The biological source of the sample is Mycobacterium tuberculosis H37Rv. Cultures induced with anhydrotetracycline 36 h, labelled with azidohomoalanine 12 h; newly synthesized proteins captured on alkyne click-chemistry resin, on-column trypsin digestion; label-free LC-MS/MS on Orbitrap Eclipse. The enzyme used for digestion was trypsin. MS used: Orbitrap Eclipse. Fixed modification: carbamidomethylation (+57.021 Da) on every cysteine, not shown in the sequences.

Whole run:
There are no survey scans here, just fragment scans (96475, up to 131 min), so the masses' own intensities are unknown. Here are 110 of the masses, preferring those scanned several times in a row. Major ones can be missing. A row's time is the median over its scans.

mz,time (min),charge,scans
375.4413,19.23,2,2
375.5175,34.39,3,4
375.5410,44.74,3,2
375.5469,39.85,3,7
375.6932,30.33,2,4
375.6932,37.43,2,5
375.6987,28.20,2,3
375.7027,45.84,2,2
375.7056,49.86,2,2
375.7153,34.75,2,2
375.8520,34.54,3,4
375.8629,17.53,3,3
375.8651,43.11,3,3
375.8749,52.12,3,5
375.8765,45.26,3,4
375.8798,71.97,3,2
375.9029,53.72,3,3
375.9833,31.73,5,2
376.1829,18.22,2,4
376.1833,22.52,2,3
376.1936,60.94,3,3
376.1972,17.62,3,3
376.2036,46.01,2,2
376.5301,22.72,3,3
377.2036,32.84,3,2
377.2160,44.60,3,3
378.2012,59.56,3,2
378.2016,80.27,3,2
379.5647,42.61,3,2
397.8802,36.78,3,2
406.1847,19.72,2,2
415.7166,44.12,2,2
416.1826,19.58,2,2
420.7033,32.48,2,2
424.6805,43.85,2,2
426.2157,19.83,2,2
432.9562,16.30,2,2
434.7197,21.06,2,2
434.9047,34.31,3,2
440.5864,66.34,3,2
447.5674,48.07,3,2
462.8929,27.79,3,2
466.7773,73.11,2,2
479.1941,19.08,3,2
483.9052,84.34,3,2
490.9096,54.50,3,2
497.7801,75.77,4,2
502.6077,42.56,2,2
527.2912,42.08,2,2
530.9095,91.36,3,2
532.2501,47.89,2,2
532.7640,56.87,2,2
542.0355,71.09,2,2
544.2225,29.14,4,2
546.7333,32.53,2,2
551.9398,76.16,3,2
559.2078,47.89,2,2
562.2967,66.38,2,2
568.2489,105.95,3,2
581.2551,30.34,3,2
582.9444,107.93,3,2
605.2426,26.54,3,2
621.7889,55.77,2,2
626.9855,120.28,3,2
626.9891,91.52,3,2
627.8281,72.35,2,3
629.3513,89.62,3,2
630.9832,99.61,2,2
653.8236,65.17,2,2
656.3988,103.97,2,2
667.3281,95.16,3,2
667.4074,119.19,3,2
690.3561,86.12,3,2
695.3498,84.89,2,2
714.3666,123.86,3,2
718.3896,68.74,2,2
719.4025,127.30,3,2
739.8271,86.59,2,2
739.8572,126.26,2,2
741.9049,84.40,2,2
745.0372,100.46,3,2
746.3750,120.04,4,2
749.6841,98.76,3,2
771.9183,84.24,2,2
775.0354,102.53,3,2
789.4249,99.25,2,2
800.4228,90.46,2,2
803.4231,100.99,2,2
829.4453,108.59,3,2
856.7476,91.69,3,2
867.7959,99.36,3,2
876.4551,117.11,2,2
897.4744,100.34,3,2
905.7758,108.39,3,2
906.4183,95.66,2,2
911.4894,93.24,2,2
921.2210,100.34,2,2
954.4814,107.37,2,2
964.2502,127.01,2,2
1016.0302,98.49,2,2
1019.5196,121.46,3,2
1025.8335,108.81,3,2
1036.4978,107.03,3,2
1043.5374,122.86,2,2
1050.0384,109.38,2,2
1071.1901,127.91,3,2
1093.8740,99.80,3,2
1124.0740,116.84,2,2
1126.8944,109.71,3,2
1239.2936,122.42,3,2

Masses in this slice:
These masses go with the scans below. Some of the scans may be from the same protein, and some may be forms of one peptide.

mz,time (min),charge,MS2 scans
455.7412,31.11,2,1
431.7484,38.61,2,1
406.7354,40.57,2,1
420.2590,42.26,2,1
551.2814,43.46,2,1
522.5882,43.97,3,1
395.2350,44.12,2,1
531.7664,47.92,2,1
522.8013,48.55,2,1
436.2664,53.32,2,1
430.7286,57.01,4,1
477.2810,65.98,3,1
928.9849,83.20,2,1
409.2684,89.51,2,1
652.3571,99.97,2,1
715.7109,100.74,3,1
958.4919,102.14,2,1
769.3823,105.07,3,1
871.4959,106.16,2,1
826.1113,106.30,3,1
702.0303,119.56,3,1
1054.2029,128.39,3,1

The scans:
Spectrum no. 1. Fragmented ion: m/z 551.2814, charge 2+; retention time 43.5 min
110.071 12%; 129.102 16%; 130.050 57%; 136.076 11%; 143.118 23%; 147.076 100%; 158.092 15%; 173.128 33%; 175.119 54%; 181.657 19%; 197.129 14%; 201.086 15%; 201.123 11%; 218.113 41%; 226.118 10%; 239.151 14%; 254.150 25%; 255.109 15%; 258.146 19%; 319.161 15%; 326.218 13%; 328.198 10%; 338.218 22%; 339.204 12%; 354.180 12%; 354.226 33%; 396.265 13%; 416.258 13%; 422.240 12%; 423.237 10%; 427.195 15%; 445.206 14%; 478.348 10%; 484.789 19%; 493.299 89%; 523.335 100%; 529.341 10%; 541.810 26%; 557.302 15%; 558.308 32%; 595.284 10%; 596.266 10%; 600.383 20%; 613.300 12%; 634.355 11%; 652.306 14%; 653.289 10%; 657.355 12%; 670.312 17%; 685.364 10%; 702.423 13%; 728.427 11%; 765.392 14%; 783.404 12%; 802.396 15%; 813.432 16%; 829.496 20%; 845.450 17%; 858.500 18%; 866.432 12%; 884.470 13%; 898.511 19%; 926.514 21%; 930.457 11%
Peak annotations: no ion series assigned
Best match: no peptide assigned

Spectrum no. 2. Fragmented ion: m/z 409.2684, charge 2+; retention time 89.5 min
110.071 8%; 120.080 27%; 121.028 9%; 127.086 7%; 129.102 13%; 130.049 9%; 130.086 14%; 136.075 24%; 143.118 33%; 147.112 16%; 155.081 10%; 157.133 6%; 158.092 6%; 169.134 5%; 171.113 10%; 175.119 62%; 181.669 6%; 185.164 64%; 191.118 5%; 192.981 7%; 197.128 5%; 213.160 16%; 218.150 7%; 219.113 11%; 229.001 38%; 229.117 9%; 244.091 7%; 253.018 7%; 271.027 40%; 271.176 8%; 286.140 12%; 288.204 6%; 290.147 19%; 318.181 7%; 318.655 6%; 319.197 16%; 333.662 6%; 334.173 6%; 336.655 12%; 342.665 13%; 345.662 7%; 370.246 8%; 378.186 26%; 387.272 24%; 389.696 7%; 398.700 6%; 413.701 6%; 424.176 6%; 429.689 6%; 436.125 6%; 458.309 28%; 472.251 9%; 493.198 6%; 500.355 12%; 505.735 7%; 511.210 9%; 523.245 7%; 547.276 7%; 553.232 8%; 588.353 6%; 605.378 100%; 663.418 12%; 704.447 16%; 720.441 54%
Peak annotations: 605.378 y5, 185.164 a2, 175.119 y1, 458.309 y4, 120.080 imm F, 387.272 y3, 213.160 b2, 704.447 y6, 271.176 y2-NH3, 370.246 y3-NH3, 318.181 internal VFA, 288.204 y2, 588.353 y5-NH3, 158.092 y1-NH3
Best match: LVFAVLR [98%]

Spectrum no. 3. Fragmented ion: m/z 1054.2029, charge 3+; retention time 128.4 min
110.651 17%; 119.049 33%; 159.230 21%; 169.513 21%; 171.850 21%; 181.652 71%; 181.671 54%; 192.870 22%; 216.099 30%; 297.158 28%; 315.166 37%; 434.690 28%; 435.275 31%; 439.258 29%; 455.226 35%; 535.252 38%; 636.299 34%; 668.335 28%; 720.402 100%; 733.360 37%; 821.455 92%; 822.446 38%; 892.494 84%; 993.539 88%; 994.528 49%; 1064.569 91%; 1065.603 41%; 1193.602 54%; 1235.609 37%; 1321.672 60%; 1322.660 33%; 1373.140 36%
Peak annotations: 720.402 y6, 821.455 y7, 1064.569 y10, 993.539 y9, 892.494 y8, 1321.672 y12, 1193.602 y11, 535.252 b5, 733.360 b7, 1235.609 b11, 315.166 b3, 636.299 b6, 435.275 y3, 216.099 b2, 439.258 internal PEIV, 297.158 b3-H2O
Best match: NTVGYTPYPEIVTSAFVQEATATGIDIFR [99%]

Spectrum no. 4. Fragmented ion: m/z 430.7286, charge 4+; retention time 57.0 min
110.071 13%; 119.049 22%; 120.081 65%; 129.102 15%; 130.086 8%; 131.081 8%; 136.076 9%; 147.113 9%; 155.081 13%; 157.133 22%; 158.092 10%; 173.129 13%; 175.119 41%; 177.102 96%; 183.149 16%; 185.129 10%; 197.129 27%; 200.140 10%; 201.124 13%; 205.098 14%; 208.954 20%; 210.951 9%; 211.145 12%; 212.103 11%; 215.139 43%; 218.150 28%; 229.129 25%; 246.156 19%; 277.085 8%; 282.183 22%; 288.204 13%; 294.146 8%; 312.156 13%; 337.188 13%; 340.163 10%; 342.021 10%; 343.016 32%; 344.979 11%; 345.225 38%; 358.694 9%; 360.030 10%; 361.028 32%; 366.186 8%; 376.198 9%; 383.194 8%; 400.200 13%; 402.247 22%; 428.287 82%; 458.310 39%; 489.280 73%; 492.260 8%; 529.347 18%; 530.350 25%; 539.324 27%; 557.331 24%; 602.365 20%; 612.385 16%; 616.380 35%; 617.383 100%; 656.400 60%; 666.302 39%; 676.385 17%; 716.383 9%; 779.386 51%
Peak annotations: 489.280 y4, 779.386 b6, 175.119 y1, 666.302 b5, 402.247 y3, 602.365 y5, 288.204 y2, 110.071 imm H, 400.200 b3, 158.092 y1-NH3, 136.076 imm Y
Best match: VYHHEIPGGQLSNLR [99%]

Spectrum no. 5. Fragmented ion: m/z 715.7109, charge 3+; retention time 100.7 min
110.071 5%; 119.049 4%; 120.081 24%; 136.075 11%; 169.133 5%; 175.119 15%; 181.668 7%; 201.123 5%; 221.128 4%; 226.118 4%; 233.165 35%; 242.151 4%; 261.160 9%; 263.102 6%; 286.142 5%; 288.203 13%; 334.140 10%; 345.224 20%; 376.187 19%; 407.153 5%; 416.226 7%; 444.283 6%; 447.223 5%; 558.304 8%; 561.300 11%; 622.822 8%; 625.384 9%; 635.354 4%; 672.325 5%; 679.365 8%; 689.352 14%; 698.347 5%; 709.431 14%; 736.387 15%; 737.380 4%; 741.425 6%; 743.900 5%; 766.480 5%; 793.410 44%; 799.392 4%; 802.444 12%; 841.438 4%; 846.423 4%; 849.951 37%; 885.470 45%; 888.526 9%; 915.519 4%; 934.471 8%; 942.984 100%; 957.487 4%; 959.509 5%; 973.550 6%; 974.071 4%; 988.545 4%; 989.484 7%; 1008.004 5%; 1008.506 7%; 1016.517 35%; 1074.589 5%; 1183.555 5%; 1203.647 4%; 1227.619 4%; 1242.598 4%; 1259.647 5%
Peak annotations: 942.984 y17²⁺, 885.470 y16²⁺, 793.410 y14²⁺, 849.951 y15²⁺, 1016.517 y18²⁺, 233.165 a2, 120.081 imm F, 345.224 y3, 376.187 b3, 175.119 y1, 736.387 y13²⁺, 334.140 internal FDA, 261.160 b2, 679.365 y12²⁺, 622.822 y11²⁺, 934.471 y17-NH3²⁺, 558.304 y10²⁺, 1008.506 y18-NH3²⁺ isotope, 741.425 y7, 263.102 internal FD, 286.142 internal DAV, 447.223 b4, 1008.004 y18-NH3²⁺, 841.438 y15-NH3²⁺, 1227.619 y11-NH3
Best match: IFDALNNIESMRPAIDAVR [99%]

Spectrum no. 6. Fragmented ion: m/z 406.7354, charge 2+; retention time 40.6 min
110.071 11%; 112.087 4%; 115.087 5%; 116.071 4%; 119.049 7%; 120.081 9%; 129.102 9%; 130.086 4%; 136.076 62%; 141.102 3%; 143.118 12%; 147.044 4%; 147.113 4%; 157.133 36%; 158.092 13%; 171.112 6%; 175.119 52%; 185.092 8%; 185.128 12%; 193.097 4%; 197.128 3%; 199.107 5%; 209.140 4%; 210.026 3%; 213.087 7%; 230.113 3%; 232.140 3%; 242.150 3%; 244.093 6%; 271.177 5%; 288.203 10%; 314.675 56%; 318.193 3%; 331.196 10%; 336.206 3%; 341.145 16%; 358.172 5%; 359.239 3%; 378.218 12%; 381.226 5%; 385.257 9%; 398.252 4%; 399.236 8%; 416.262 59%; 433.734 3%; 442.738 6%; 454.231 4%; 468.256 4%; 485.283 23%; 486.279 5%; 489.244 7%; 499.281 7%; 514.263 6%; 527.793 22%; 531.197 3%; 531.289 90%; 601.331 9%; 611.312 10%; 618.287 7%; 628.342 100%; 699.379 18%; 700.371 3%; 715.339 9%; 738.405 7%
Peak annotations: 628.342 y5, 531.289 y4, 416.262 y3, 314.675 y5²⁺, 175.119 y1, 157.133 a2, 699.379 y6, 341.145 internal PDQ, 158.092 y1-NH3, 185.128 b2, 288.203 y2, 611.312 y5-NH3, 399.236 y3-NH3, 185.092 internal PD-CO, 213.087 internal PD, 244.093 internal DQ, 514.263 y4-NH3, 271.177 y2-NH3, 398.252 y3-H2O, 112.087 imm R-NH3, 454.231 internal PDQL, 242.150 internal QL
Best match: IAPDQLR [99%]

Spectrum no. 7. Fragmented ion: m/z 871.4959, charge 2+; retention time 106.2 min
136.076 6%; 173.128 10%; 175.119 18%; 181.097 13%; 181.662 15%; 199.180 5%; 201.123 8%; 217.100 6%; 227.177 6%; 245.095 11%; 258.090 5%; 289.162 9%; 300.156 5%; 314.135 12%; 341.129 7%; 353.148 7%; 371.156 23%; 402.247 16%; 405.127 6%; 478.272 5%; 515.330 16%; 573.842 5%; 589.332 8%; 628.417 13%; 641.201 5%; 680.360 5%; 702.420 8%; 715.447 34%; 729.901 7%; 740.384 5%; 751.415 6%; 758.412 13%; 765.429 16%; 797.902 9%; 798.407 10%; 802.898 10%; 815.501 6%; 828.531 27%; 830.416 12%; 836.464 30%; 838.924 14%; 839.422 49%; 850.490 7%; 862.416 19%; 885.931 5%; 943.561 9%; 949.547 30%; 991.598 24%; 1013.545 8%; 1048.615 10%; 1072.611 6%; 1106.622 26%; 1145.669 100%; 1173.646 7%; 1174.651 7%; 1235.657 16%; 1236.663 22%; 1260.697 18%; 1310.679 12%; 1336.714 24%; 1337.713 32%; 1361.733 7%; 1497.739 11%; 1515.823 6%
Peak annotations: 1145.669 y11, 949.547 y9, 836.464 y8, 371.156 internal GPTD, 175.119 y1, 1260.697 y12, 765.429 y7, 758.412 y15²⁺, 314.135 internal PTD, 1048.615 y10, 1361.733 y13, 729.901 y14²⁺, 1515.823 y15, 227.177 b2, 199.180 a2, 478.272 y4
Best match: LLGPTDPVLASTVFGVR [99%]
Likely also present: M[Oxidation]PCTEDYLSLILNR [z=2] - 245.095 b2, 289.162 y2, 402.247 y3, 405.127 b3, 515.330 y4, 628.417 y5, 715.447 y6, 828.531 y7, 991.598 y8, 1106.622 y9, 1235.657 y10, 1336.714 y11

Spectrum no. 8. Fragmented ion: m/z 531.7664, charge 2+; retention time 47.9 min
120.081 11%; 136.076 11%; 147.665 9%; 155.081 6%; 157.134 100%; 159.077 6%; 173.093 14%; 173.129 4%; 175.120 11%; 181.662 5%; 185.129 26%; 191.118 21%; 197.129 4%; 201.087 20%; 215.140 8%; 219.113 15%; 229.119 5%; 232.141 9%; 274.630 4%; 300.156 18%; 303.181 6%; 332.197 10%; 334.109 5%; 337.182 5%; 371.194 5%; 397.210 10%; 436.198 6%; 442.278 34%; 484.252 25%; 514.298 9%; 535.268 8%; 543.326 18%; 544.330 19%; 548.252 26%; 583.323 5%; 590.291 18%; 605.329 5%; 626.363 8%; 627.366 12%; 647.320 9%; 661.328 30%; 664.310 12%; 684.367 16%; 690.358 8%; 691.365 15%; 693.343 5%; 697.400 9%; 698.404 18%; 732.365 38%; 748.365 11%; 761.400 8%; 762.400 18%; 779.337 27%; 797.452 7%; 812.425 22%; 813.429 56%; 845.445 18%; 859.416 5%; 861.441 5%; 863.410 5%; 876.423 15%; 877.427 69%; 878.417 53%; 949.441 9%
Peak annotations: 157.134 a2, 779.337 y6, 185.129 b2, 664.310 y5, 175.120 y1, 949.441 y8, 535.268 y4, 436.198 y3
Best match: LAVDEVCTR [99%]
Likely also present: AIDAM[Oxidation]TPIGR [z=2] - 232.141 y2, 300.156 b3, 371.194 b4, 442.278 y4, 543.326 y5, 690.358 y6, 761.400 y7, 876.423 y8

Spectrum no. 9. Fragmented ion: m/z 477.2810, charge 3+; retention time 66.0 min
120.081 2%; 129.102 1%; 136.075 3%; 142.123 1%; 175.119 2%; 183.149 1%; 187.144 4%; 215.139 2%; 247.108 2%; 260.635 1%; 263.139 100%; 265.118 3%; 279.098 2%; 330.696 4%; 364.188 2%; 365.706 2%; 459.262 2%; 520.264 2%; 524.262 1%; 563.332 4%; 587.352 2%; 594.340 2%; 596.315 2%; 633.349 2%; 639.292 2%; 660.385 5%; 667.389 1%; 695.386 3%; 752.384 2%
Peak annotations: 633.349 b5, 520.264 b4, 587.352 y6, 365.706 b6²⁺, 260.635 b4²⁺, 129.102 y1-H2O
Best match: HRPEIPIGVNIGK [90%]

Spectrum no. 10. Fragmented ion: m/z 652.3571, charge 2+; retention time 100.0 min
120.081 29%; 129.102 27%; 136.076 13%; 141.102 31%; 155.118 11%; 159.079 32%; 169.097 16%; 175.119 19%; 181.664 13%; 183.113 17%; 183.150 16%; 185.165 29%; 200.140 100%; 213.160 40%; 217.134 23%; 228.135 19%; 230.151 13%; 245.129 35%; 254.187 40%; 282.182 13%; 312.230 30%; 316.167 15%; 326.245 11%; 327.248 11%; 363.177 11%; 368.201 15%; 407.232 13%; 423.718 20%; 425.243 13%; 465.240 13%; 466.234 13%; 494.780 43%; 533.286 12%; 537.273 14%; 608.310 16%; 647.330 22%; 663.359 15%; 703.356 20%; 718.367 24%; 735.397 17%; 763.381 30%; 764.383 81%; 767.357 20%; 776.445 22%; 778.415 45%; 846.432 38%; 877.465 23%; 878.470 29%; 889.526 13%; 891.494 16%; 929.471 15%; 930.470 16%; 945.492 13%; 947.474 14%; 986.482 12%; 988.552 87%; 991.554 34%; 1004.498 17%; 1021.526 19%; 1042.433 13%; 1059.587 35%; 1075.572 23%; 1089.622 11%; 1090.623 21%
Peak annotations: 988.552 y10, 778.415 y8, 494.780 y10²⁺, 245.129 b2, 1059.587 y11, 120.081 imm F, 129.102 y1-H2O, 217.134 a2, 608.310 y6, 891.494 y9, 316.167 b3, 537.273 y5, 466.234 y4, 282.182 internal APL
Best match: FPAPLGLAAGFDK [99%]

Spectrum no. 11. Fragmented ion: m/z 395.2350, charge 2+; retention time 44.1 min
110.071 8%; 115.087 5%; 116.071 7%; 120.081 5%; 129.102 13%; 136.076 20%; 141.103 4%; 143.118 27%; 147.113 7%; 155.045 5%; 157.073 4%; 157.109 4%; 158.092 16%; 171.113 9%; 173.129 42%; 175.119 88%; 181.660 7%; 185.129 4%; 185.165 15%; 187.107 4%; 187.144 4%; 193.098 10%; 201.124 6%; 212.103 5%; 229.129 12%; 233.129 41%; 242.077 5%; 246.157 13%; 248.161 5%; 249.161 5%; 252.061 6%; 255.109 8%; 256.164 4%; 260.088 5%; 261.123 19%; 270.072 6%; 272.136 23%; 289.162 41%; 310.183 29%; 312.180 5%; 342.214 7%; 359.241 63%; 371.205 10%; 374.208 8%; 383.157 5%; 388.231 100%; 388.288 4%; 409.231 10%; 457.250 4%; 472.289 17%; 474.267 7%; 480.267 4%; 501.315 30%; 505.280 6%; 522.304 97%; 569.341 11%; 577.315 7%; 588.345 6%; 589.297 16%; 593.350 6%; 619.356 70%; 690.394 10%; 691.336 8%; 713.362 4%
Peak annotations: 522.304 y4, 175.119 y1, 619.356 y5, 359.241 y3, 233.129 internal PY-CO, 310.183 y5²⁺, 143.118 a2, 136.076 imm Y, 261.123 internal PY, 158.092 y1-NH3, 246.157 y2, 229.129 y2-NH3, 690.394 y6, 171.113 b2, 374.208 internal PYL, 342.214 y3-NH3, 505.280 y4-NH3, 185.129 internal LA, 157.109 y1-H2O
Best match: VAPYLAR [99%]

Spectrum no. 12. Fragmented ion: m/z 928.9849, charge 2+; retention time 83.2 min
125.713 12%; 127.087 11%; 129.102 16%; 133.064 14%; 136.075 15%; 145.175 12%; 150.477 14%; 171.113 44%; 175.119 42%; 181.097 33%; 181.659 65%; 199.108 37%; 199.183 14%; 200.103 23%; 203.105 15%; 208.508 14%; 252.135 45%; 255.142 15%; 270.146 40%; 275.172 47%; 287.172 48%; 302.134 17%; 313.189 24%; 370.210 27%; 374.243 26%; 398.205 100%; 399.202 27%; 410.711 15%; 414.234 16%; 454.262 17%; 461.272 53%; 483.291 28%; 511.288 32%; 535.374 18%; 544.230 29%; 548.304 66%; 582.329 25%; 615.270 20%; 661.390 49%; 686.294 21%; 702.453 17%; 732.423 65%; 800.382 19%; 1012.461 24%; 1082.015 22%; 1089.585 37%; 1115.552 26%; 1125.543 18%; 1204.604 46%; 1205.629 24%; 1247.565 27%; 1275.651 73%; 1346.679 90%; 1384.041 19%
Peak annotations: 398.205 b4, 1346.679 y14, 1275.651 y13, 548.304 y6, 732.423 y8, 461.272 y5, 661.390 y7, 275.172 y3, 1204.604 y12, 252.135 b3-H2O, 171.113 a2, 270.146 b3, 199.108 b2, 1089.585 y11, 181.097 b2-H2O, 511.288 b5, 483.291 a5, 370.210 a4, 374.243 y4, 582.329 b6, 1012.461 b10, 313.189 internal AQL, 200.103 internal AQ, 1125.543 b11, 129.102 y1-H2O, 414.234 internal TAQL
Best match: PTAQLAADDEIALSSVGAK [99%]

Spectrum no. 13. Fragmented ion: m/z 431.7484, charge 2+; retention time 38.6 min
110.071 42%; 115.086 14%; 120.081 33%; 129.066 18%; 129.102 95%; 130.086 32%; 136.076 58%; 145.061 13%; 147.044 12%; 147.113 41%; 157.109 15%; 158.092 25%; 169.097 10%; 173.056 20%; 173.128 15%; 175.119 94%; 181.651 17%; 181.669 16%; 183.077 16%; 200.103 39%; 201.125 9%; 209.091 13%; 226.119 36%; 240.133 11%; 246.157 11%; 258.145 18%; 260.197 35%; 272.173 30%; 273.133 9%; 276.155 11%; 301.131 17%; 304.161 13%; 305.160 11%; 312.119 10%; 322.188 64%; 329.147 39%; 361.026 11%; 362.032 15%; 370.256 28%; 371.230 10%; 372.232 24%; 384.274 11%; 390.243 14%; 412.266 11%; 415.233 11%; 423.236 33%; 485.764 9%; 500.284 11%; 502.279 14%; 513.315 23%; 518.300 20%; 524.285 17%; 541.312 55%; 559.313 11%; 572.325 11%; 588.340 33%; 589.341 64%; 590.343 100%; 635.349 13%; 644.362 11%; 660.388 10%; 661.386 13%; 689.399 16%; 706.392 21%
Peak annotations: 175.119 y1, 322.188 y2, 541.312 b5, 423.236 p-NH3²⁺, 120.081 imm F, 158.092 y1-NH3, 513.315 a5, 706.392 y6, 524.285 b5-NH3, 157.109 y1-H2O, 635.349 y5, 305.160 y2-NH3, 384.274 a4, 412.266 b4
Best match: RAIAEFR [98%]

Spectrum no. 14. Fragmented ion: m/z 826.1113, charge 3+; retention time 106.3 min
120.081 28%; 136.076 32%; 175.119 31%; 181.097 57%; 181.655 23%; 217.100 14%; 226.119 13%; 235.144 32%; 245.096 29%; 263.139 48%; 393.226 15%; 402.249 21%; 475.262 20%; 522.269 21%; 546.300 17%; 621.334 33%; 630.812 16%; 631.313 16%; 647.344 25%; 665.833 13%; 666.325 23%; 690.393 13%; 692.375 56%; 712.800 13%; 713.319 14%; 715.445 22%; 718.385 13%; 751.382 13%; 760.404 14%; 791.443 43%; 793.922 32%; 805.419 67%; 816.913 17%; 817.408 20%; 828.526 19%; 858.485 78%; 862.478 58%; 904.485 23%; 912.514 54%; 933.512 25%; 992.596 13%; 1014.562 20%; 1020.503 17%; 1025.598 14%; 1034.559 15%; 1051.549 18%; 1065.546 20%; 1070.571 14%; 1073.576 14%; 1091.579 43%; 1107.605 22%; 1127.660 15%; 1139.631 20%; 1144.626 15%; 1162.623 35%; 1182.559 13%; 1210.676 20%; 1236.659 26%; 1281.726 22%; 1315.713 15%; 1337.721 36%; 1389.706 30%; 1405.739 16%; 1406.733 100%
Peak annotations: no ion series assigned
Best match: not identified

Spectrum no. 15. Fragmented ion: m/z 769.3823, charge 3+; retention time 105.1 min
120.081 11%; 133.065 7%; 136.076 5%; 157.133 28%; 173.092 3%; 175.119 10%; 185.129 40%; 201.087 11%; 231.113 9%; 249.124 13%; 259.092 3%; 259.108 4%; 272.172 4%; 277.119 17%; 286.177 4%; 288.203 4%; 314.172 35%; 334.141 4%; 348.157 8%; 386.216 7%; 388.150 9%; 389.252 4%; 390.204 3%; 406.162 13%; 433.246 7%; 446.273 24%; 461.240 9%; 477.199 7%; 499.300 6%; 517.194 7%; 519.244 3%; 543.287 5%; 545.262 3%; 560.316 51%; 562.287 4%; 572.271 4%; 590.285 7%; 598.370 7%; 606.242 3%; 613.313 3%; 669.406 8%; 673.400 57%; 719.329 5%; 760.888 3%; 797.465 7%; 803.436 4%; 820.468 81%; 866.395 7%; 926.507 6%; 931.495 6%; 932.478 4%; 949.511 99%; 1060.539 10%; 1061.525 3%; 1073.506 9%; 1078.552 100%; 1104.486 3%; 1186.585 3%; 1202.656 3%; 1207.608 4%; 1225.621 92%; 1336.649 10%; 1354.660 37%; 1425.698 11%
Peak annotations: 120.081 imm F, 201.087 b2, 175.119 y1, 669.406 y6, 598.370 y5, 386.216 y3, 797.465 y7, 926.507 y8, 499.300 y4, 136.076 imm Y, 272.172 y2, 1104.486 b11, 1202.656 y10, 173.092 a2
Best match: EAESAFGDPTVYLEQAVINPR [90%]
Likely also present: LAEFEEFLNGTLR [z=2] - 185.129 b2, 288.203 y2, 314.172 b3, 389.252 y3, 446.273 y4, 461.240 b4, 560.316 y5, 590.285 b5, 673.400 y6, 719.329 b6, 820.468 y7, 866.395 b7, 949.511 y8, 1078.552 y9, 1225.621 y10, 1354.660 y11, 1425.698 y12

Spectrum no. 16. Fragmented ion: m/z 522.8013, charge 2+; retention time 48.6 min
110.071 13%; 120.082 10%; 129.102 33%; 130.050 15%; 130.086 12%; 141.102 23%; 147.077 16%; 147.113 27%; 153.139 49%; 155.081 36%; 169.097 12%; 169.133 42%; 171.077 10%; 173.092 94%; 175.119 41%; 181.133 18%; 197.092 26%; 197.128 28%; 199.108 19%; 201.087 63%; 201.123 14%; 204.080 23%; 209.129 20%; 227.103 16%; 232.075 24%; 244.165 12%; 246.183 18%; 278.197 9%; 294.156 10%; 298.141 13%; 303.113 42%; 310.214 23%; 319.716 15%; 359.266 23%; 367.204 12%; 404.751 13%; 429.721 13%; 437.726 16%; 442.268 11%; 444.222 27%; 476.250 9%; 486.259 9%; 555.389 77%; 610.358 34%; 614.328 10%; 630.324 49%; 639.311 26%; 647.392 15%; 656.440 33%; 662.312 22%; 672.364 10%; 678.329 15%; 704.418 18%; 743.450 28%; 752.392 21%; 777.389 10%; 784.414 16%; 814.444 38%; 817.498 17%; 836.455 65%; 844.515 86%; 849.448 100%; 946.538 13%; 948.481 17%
Peak annotations: 173.092 a2, 844.515 y8, 555.389 y5, 201.087 b2, 129.102 y1-H2O, 656.440 y6, 147.113 y1, 310.214 internal PVL, 359.266 y3, 246.183 y2, 319.716 y6-H2O²⁺, 130.086 y1-NH3, 278.197 y5²⁺
Best match: AETSTPVLVK [99%]

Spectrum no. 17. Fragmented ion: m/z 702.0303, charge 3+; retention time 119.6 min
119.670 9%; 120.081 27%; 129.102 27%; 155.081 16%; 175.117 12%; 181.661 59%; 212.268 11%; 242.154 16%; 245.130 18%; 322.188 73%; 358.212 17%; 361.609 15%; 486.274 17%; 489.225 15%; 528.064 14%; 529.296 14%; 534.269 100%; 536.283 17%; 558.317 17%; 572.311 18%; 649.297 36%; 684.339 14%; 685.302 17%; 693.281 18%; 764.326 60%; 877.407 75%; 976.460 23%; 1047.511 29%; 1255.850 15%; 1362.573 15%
Peak annotations: 534.269 y4, 877.407 y7, 322.188 y2, 764.326 y6, 649.297 y5, 1047.511 y9, 120.081 imm F, 129.102 a2, 976.460 y8, 572.311 b6, 245.130 internal PF, 358.212 internal IPF, 486.274 internal PFLQ, 175.117 y1
Best match: GVSTNIPFLQAVLDDPDFR [99%]

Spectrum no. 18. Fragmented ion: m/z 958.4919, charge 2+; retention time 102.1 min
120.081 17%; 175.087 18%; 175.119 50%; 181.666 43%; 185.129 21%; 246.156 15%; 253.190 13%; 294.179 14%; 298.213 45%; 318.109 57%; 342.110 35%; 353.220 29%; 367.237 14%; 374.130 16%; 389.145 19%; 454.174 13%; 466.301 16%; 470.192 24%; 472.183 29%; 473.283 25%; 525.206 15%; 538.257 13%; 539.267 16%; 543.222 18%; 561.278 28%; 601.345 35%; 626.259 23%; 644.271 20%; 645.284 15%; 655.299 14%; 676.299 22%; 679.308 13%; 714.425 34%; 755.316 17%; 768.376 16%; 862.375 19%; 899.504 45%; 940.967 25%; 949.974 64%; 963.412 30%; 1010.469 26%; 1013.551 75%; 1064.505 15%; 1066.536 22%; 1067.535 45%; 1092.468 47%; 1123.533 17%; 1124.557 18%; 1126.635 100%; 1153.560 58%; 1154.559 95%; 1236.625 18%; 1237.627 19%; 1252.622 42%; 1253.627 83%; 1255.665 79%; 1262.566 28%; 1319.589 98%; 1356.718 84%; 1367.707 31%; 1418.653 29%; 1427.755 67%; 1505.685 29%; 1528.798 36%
Peak annotations: 1319.589 y12, 949.974 p-NH3²⁺, 175.119 y1, 1092.468 y9, 298.213 b3, 963.412 y8, 1505.685 y14, 1418.653 y13, 1262.566 y11, 561.278 y4, 676.299 y5, 185.129 b2, 862.375 y7
Best match: LALISVGGIETADDAWER [99%]

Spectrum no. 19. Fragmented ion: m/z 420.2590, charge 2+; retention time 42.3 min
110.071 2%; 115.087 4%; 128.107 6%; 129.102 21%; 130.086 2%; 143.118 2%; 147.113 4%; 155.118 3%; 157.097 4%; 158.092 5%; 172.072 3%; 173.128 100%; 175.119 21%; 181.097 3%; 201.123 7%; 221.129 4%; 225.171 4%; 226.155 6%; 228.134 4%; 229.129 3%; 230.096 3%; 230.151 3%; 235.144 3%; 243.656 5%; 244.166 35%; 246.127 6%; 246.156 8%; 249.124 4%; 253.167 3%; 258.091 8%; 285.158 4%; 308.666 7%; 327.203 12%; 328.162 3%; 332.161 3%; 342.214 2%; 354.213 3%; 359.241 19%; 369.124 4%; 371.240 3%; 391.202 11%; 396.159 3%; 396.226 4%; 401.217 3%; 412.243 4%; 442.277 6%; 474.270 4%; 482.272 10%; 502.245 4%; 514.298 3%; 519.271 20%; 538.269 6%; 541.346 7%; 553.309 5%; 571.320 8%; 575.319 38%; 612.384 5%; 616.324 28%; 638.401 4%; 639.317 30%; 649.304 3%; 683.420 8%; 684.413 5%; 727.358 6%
Peak annotations: 129.102 a2, 175.119 y1, 683.420 y7, 541.346 y5, 442.277 y4, 158.092 y1-NH3, 612.384 y6, 228.134 b3, 157.097 b2, 354.213 y3-NH3, 371.240 y3, 342.214 y7²⁺
Best match: GVAAVAPVR [99%]
Likely also present: RLPDALR [z=2] - 359.241 y3, 474.270 y4, 482.272 b4, 553.309 b5, 571.320 y5

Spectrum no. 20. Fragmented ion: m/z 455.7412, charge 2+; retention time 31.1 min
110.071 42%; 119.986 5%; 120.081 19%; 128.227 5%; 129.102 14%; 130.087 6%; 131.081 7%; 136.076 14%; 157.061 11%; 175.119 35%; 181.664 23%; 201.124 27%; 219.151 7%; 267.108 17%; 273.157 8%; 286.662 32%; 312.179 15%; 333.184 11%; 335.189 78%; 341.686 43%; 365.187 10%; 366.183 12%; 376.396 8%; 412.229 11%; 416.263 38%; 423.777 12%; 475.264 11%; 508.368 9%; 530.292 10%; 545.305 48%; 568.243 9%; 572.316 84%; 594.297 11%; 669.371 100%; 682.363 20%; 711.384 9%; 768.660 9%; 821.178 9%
Peak annotations: 545.305 y5, 341.686 y6²⁺, 110.071 imm H, 416.263 y4, 175.119 y1, 201.124 a2, 682.363 y6, 366.183 b3, 273.157 y5²⁺
Best match: DIHEGIAR [95%]

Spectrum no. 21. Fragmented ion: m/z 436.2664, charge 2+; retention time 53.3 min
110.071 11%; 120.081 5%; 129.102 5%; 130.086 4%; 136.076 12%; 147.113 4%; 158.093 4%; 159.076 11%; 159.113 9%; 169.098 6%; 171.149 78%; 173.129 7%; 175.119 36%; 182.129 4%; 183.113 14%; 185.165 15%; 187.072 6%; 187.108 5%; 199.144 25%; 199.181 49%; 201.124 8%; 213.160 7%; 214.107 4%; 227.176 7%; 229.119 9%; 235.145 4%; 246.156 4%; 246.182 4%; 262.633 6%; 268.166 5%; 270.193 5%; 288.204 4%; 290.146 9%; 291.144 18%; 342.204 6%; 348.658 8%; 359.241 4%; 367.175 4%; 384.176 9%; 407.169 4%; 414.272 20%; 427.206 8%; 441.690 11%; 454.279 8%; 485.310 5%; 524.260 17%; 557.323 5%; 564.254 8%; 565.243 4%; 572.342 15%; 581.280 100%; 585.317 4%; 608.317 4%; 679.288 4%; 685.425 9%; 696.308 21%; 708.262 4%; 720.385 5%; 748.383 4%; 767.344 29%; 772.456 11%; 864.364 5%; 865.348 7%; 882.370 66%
Peak annotations: 414.272 y4, 572.342 y6, 772.456 y8, 685.425 y7, 159.113 a2, 169.098 b2-H2O, 129.102 y1-H2O, 187.108 b2, 485.310 y5, 147.113 y1, 130.086 y1-NH3, 246.182 y2
Best match: VSLSAPAVK [90%]

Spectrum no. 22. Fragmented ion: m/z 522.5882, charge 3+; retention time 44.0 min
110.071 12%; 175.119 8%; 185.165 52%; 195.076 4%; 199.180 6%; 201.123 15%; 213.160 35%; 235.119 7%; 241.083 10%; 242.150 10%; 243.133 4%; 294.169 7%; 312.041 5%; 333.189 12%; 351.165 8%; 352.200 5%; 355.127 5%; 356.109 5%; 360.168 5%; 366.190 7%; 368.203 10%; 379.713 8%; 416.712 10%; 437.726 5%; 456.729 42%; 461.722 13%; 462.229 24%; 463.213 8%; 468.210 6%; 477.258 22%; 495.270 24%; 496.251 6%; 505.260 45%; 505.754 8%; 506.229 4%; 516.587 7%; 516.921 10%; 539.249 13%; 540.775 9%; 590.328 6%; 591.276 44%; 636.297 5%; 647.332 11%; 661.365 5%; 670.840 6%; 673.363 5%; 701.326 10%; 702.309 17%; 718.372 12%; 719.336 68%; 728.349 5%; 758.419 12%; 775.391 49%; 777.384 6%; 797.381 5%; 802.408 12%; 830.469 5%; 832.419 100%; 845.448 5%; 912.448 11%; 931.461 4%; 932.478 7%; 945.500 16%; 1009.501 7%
Peak annotations: 775.391 y7, 505.260 y9²⁺, 456.729 y8²⁺, 539.249 b5-H2O, 110.071 imm H, 718.372 y6, 647.332 y5, 912.448 y8, 516.921 p-NH3³⁺, 241.083 b2-NH3, 540.775 y10²⁺, 175.119 y1, 463.213 y3, 1009.501 y9, 516.587 p-H2O³⁺, 468.210 b4-H2O, 355.127 b3-H2O, 636.297 b6-H2O, 356.109 b3-NH3
Best match: QEDIAPHGAALQCR [99%]
Likely also present: LSSPATLNSR [z=2] - 201.123 b2, 590.328 y5, 661.365 y6, 758.419 y7, 845.448 y8, 932.478 y9

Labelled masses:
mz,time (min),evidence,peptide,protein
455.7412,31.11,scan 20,DIHEGIAR,pyrD
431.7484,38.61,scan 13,RAIAEFR,pca
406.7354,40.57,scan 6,IAPDQLR,Rv2324
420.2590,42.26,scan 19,GVAAVAPVR,pyrD
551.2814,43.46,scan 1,unlabelled,-
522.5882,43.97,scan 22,QEDIAPHGAALQCR,pca
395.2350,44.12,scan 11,VAPYLAR,pca
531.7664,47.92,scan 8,LAVDEVCTR,rsbW
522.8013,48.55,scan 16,AETSTPVLVK,pyrD
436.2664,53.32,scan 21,VSLSAPAVK,Rv2324
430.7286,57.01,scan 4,VYHHEIPGGQLSNLR,pca
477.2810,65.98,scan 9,HRPEIPIGVNIGK,pyrD
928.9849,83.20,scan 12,PTAQLAADDEIALSSVGAK,pca
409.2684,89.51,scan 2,LVFAVLR,pyrD
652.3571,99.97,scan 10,FPAPLGLAAGFDK,pyrD
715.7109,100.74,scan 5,IFDALNNIESMRPAIDAVR,pca
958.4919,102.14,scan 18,LALISVGGIETADDAWER,pyrD
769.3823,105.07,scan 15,EAESAFGDPTVYLEQAVINPR,pca
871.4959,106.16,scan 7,LLGPTDPVLASTVFGVR,pyrD
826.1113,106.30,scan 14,unlabelled,-
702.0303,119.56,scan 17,GVSTNIPFLQAVLDDPDFR,pca
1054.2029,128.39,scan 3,NTVGYTPYPEIVTSAFVQEATATGIDIFR,pca

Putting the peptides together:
- Scans 2, 7, 9, 10, 16, 18, 19 and 20: 8 peptides of Dihydroorotate dehydrogenase (quinone) (pyrD, P9WHL1). These scans cover residues 20-35, 41-70, 134-146, 203-212, 286-303 and 327-334 of its 357 residues.
- Scans 3, 4, 5, 11, 12, 13, 15, 17 and 22: 9 peptides of Pyruvate carboxylase (pca, I6YEU0). These scans cover residues 187-207, 328-341, 408-414, 417-435, 551-557, 608-655, 820-834 and 935-953 of its 1127 residues.
- Scans 6 and 21: 2 peptides of HTH-type transcriptional regulator Rv2324 (Rv2324, P71888). These scans cover residues 30-38 and 78-84 of its 148 residues.